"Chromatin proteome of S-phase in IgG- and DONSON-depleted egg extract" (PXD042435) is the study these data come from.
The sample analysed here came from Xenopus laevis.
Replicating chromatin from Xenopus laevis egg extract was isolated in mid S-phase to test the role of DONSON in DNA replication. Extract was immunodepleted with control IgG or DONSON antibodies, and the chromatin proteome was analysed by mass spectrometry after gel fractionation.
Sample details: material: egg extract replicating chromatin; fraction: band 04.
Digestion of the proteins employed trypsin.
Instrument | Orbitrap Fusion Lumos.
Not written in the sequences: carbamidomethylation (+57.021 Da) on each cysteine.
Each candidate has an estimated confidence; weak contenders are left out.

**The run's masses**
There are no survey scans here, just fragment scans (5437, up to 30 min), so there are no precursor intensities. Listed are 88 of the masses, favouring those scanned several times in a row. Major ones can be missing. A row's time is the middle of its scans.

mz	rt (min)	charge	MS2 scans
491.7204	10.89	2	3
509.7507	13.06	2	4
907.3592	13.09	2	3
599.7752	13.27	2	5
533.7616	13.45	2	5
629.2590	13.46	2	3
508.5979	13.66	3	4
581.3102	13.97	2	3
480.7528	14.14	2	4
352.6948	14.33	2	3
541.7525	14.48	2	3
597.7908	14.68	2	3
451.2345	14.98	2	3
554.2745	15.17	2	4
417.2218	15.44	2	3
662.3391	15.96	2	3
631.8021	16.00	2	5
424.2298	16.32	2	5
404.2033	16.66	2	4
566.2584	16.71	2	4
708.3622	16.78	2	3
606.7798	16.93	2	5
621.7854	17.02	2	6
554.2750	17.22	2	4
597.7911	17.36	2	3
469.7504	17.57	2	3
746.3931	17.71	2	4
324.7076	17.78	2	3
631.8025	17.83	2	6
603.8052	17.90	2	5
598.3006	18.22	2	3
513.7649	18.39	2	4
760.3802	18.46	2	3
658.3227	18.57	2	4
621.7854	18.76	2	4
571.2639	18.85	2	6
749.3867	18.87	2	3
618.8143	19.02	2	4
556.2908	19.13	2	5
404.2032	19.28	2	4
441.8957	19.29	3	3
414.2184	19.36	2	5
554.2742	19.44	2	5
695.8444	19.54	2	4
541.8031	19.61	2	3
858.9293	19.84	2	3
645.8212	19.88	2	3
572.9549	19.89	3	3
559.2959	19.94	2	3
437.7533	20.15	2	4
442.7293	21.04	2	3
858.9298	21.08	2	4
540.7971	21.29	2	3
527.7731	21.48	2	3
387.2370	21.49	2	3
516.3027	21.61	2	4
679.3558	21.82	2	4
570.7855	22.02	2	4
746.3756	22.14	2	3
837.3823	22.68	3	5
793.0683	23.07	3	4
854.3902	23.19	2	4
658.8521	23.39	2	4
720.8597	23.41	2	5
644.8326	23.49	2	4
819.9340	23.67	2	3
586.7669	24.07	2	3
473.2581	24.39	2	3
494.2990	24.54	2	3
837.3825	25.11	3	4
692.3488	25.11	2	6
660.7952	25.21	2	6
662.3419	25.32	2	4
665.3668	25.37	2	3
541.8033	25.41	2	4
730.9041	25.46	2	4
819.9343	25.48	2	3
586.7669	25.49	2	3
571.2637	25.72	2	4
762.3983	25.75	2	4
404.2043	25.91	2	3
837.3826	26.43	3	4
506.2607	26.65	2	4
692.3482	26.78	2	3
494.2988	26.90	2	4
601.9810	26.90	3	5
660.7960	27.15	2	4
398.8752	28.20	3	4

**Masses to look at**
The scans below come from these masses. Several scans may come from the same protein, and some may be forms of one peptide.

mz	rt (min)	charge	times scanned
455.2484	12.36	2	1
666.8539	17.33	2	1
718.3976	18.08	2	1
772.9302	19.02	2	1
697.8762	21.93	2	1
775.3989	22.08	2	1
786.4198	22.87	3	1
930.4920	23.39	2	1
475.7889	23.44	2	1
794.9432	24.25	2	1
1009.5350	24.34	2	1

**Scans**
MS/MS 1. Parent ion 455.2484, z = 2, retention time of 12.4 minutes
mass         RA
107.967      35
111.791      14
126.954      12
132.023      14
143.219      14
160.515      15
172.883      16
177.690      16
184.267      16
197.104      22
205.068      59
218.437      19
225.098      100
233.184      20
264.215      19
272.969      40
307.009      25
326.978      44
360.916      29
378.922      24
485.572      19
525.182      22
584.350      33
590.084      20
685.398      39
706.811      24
Candidate peptides:
* SHTNPVVR | 50%
Peak labels: a2 (197.104); b2 (225.098); y5 (584.350); y6 (685.398)

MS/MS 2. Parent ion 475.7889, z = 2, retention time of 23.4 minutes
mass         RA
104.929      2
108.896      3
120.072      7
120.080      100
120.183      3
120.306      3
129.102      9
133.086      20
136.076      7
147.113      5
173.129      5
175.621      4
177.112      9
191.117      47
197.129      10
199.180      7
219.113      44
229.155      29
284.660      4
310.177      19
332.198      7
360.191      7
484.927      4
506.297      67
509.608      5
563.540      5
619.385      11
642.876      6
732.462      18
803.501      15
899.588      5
Candidate peptides:
* FALIPVYK | 99%
Peak labels: imm F (120.080); y1-H2O (129.102); imm Y (136.076); y1 (147.113); a2 (191.117); internal-PV (197.129); b2 (219.113); y2 (310.177); b3 (332.198); internal-PVY (360.191); y4 (506.297); y5 (619.385); y6 (732.462); y7 (803.501)

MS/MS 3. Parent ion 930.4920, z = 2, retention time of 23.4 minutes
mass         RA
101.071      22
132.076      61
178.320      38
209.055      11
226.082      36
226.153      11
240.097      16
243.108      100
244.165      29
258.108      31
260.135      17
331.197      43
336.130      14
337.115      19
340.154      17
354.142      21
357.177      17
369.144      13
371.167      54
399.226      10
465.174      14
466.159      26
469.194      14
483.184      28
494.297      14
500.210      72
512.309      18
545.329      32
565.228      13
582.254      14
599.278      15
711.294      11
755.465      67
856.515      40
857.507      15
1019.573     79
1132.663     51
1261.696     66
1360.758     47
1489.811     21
Candidate peptides:
* NQQEVEIYTPITLSPK | 99%
Peak labels: imm Q (101.071); b2-NH3 (226.082); y2-H2O (226.153); internal-QE-H2O (240.097); b2 (243.108); y2 (244.165); internal-QE (258.108); y3 (331.197); b3-NH3 (354.142); internal-QEV (357.177); b3 (371.167); internal-TLSP (399.226); b4-NH3 (483.184); b4 (500.210); internal-PITLS (512.309); y5 (545.329); b5-NH3 (582.254); b5 (599.278); b6-NH3 (711.294); y7 (755.465); y8 (856.515); y9 (1019.573); y10 (1132.663); y11 (1261.696); y13 (1489.811)

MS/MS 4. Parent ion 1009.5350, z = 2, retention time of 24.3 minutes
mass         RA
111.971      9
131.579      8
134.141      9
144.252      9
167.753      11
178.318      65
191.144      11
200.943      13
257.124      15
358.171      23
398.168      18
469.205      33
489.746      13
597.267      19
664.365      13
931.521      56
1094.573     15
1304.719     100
Candidate peptides:
* EQTGAQVPIYPGIFIEQK | 60%
Peak labels: internal-GAQ (257.124); internal-QTGA (358.171); b4-H2O (398.168); b5-H2O (469.205); b6-H2O (597.267); y5 (664.365); y8 (931.521); y9 (1094.573); y11 (1304.719)

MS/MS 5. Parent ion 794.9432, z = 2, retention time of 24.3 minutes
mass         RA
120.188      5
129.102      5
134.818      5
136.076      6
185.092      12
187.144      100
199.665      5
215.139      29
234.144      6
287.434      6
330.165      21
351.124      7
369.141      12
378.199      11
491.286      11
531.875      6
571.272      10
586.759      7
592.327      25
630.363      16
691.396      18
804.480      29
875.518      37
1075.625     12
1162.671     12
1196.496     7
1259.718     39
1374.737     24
Candidate peptides:
* TIDPSSLALVTLGSSK | 99%
Peak labels: y1-H2O (129.102); internal-PS (185.092); a2 (187.144); b2 (215.139); y2 (234.144); b3 (330.165); y4 (378.199); y5 (491.286); y6 (592.327); y13^2 (630.363); y7 (691.396); y8 (804.480); y9 (875.518); y11 (1075.625); y12 (1162.671); y13 (1259.718); y14 (1374.737)

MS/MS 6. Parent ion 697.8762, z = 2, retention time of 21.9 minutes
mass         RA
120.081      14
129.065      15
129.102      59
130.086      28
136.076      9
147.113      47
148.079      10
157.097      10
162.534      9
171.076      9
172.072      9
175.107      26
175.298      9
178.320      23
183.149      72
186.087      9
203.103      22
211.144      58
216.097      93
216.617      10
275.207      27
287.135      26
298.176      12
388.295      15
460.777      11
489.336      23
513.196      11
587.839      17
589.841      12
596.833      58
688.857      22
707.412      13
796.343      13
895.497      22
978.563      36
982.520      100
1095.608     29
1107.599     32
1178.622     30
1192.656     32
Candidate peptides:
* TTPLSTSSNFLVK | 90%
Peak labels: imm F (120.081); y1-H2O (129.102); y1-NH3 (130.086); y1 (147.113); a2 (175.107); b2 (203.103); internal-PLS (298.176); y11^2 (596.833); y6 (707.412); y8 (895.497); y9 (982.520); y10 (1095.608); y11 (1192.656)
Looks chimeric with: TNAENEFVTIKK [z=2] - b2 (216.097); y2 (275.207); b3 (287.135); y3 (388.295); y4 (489.336); y8 (978.563); y9 (1107.599)

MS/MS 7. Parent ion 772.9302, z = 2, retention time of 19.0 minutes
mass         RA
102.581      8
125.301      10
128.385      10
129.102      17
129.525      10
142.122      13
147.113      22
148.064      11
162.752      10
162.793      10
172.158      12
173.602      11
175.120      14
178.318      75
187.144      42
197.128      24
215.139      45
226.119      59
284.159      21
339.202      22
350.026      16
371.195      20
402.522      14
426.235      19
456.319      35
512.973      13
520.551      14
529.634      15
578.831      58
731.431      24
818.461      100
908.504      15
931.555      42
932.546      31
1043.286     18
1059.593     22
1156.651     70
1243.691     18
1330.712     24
Candidate peptides:
* LTSSPQISSTSPVIK | 65%
* LTSSPQISSTSPVLK | 35%
Leucine and isoleucine cannot be told apart here.
Peak labels under the best match: y1-H2O (129.102); y1 (147.113); a2 (187.144); b2-H2O (197.128); b2 (215.139); internal-PQ (226.119); b3-H2O (284.159); internal-PQI (339.202); b4-H2O (371.195); internal-SPQI (426.235); y4 (456.319); y11^2 (578.831); y7 (731.431); y8 (818.461); y9 (931.555); y10 (1059.593); y11 (1156.651); y12 (1243.691); y13 (1330.712)

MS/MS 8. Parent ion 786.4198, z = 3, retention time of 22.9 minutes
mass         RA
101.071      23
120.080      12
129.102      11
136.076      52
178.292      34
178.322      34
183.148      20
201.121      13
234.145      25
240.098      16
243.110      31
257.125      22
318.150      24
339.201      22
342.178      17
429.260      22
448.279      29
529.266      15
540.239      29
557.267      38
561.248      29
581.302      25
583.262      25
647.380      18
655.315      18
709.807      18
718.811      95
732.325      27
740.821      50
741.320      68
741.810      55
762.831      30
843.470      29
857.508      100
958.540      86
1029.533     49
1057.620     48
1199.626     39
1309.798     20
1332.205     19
Candidate peptides:
* VNQQSPIQQNYVTPLQATISK | 90%
Peak labels: imm Q (101.071); y1-H2O (129.102); imm Y (136.076); y2 (234.145); internal-PIQ (339.201); b3 (342.178); y8^2 (429.260); y4 (448.279); b5-NH3 (540.239); b5 (557.267); internal-PIQQN (581.302); y6 (647.380); y15-H2O^2 (843.470); y8 (857.508); y9 (958.540); y10 (1057.620)

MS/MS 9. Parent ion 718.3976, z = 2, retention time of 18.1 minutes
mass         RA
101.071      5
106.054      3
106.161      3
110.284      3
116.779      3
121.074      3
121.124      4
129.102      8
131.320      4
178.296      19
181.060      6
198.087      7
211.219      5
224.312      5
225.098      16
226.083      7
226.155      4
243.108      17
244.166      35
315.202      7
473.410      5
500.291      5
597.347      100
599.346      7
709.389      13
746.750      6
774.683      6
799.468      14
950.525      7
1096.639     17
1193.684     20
Candidate peptides:
* QNPPTVTVVNAAPK | 99%
Peak labels: a1 (101.071); y1-H2O (129.102); b2-H2O (225.098); b2-NH3 (226.083); y2-H2O (226.155); b2 (243.108); y2 (244.166); y3 (315.202); y12^2 (597.347); y6 (599.346); precursor-H2O^2 (709.389); y8 (799.468); y11 (1096.639); y12 (1193.684)

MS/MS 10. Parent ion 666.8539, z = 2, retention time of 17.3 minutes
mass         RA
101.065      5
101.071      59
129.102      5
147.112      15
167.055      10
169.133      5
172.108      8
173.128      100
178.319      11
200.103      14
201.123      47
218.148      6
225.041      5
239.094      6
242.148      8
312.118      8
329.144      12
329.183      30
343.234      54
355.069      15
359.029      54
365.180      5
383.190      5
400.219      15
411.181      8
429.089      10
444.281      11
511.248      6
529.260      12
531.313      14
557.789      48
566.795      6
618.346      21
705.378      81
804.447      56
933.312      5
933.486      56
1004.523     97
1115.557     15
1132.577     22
Candidate peptides:
* SLQAEVSSSTPVK | 99%
Peak labels: imm Q (101.071); y1-H2O (129.102); y1 (147.112); internal-QA-CO (172.108); a2 (173.128); internal-QA (200.103); b2 (201.123); internal-LQ (242.148); internal-QAE (329.144); b3 (329.183); y3 (343.234); b4-NH3 (383.190); b4 (400.219); y4 (444.281); b5-H2O (511.248); b5 (529.260); y5 (531.313); y11-H2O^2 (557.789); y11^2 (566.795); y6 (618.346); y7 (705.378); y8 (804.447); y9 (933.486); y10 (1004.523); y11-NH3 (1115.557); y11 (1132.577)

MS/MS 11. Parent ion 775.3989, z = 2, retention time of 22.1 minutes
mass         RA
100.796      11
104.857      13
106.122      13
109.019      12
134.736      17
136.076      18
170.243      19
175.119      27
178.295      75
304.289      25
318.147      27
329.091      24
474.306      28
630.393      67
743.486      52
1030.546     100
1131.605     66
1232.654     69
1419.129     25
Candidate peptides:
* GLM(ox)TTGDDIGVSVIR | 99%
Peak labels: y1 (175.119); b3 (318.147); y4 (474.306); y6 (630.393); y7 (743.486); y10 (1030.546); y11 (1131.605); y12 (1232.654)

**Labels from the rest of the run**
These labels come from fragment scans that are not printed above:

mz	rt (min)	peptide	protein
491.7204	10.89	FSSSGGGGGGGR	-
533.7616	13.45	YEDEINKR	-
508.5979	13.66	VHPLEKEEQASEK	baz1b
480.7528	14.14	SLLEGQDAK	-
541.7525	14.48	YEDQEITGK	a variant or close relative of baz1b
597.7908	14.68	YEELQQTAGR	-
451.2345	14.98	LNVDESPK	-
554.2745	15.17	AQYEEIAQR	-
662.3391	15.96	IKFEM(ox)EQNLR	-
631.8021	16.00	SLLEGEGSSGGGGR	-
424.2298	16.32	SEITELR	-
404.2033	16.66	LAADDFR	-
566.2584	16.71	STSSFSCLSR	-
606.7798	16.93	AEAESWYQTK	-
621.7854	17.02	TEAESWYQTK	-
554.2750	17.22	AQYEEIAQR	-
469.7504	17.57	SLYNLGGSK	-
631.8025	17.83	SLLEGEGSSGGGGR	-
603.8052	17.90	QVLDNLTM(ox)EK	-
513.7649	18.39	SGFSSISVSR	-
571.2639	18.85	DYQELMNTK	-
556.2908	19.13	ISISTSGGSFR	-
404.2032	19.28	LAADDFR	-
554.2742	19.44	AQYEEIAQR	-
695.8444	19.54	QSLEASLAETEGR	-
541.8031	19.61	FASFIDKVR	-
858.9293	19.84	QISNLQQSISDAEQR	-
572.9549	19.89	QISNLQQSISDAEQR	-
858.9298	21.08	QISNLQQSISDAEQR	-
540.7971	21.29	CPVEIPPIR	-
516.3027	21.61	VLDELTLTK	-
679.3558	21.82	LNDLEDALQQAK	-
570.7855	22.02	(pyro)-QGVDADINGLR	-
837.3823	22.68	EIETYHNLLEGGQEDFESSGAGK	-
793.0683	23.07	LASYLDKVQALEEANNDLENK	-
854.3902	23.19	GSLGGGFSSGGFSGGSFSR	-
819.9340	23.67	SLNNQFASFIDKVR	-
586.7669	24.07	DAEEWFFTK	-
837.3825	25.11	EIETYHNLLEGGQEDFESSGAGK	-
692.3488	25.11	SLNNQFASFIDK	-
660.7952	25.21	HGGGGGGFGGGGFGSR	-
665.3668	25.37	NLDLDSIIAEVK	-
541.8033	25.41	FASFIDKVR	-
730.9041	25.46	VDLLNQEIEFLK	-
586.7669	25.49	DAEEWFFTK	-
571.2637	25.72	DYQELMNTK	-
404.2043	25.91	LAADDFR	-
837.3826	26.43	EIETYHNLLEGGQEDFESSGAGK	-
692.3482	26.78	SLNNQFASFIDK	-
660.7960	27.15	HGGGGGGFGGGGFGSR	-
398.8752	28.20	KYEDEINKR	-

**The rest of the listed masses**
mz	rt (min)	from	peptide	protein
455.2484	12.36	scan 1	SHTNPVVR (only a guess)	ubn2.L, if the peptide is right
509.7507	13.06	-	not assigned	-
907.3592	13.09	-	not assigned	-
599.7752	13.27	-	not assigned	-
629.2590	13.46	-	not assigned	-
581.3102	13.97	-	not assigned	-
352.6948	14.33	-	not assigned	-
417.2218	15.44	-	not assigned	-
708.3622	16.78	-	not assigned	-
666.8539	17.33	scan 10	SLQAEVSSSTPVK	ubn2.L
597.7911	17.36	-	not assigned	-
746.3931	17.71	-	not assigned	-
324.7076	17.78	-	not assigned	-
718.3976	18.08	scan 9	QNPPTVTVVNAAPK	ubn2.L
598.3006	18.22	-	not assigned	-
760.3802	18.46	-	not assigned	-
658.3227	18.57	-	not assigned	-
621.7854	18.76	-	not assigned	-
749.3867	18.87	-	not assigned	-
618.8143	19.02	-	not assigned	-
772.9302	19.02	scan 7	LTSSPQISSTSPVIK (I or L uncertain)	ubn2.L
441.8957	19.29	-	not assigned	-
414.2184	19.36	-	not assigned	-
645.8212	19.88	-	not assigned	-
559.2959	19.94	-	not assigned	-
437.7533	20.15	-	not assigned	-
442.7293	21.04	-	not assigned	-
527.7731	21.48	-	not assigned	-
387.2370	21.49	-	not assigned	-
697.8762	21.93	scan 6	TTPLSTSSNFLVK	a variant or close relative of ubn2.L
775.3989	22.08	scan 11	GLM(ox)TTGDDIGVSVIR	nup210.L
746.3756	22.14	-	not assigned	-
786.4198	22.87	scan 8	VNQQSPIQQNYVTPLQATISK	ubn2.L
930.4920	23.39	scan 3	NQQEVEIYTPITLSPK	nup210.L
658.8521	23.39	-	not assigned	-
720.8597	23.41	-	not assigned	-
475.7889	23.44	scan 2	FALIPVYK	nup210.L
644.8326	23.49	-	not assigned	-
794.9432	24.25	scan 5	TIDPSSLALVTLGSSK	nup210.L
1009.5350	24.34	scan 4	EQTGAQVPIYPGIFIEQK (uncertain)	nup210.L, if the peptide is right
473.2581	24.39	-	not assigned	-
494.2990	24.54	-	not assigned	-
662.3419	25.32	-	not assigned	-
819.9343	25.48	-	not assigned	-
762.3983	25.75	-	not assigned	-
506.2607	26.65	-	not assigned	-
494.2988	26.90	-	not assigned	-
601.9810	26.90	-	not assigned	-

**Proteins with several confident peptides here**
- Scans 2, 3, 5 and 11: 4 peptides of Nuclear pore membrane glycoprotein 210 (nup210.L, A0A8J0U374). These scans cover residues 450-465, 507-521, 651-666 and 758-765 of its 1892 residues. Scan 4 may belong here too.
- Scans 6, 7, 8, 9 and 10: 5 peptides of Ubinuclein-2 (ubn2.L, A0A974D4G4) or of its close relatives. Scan 1 may belong here too.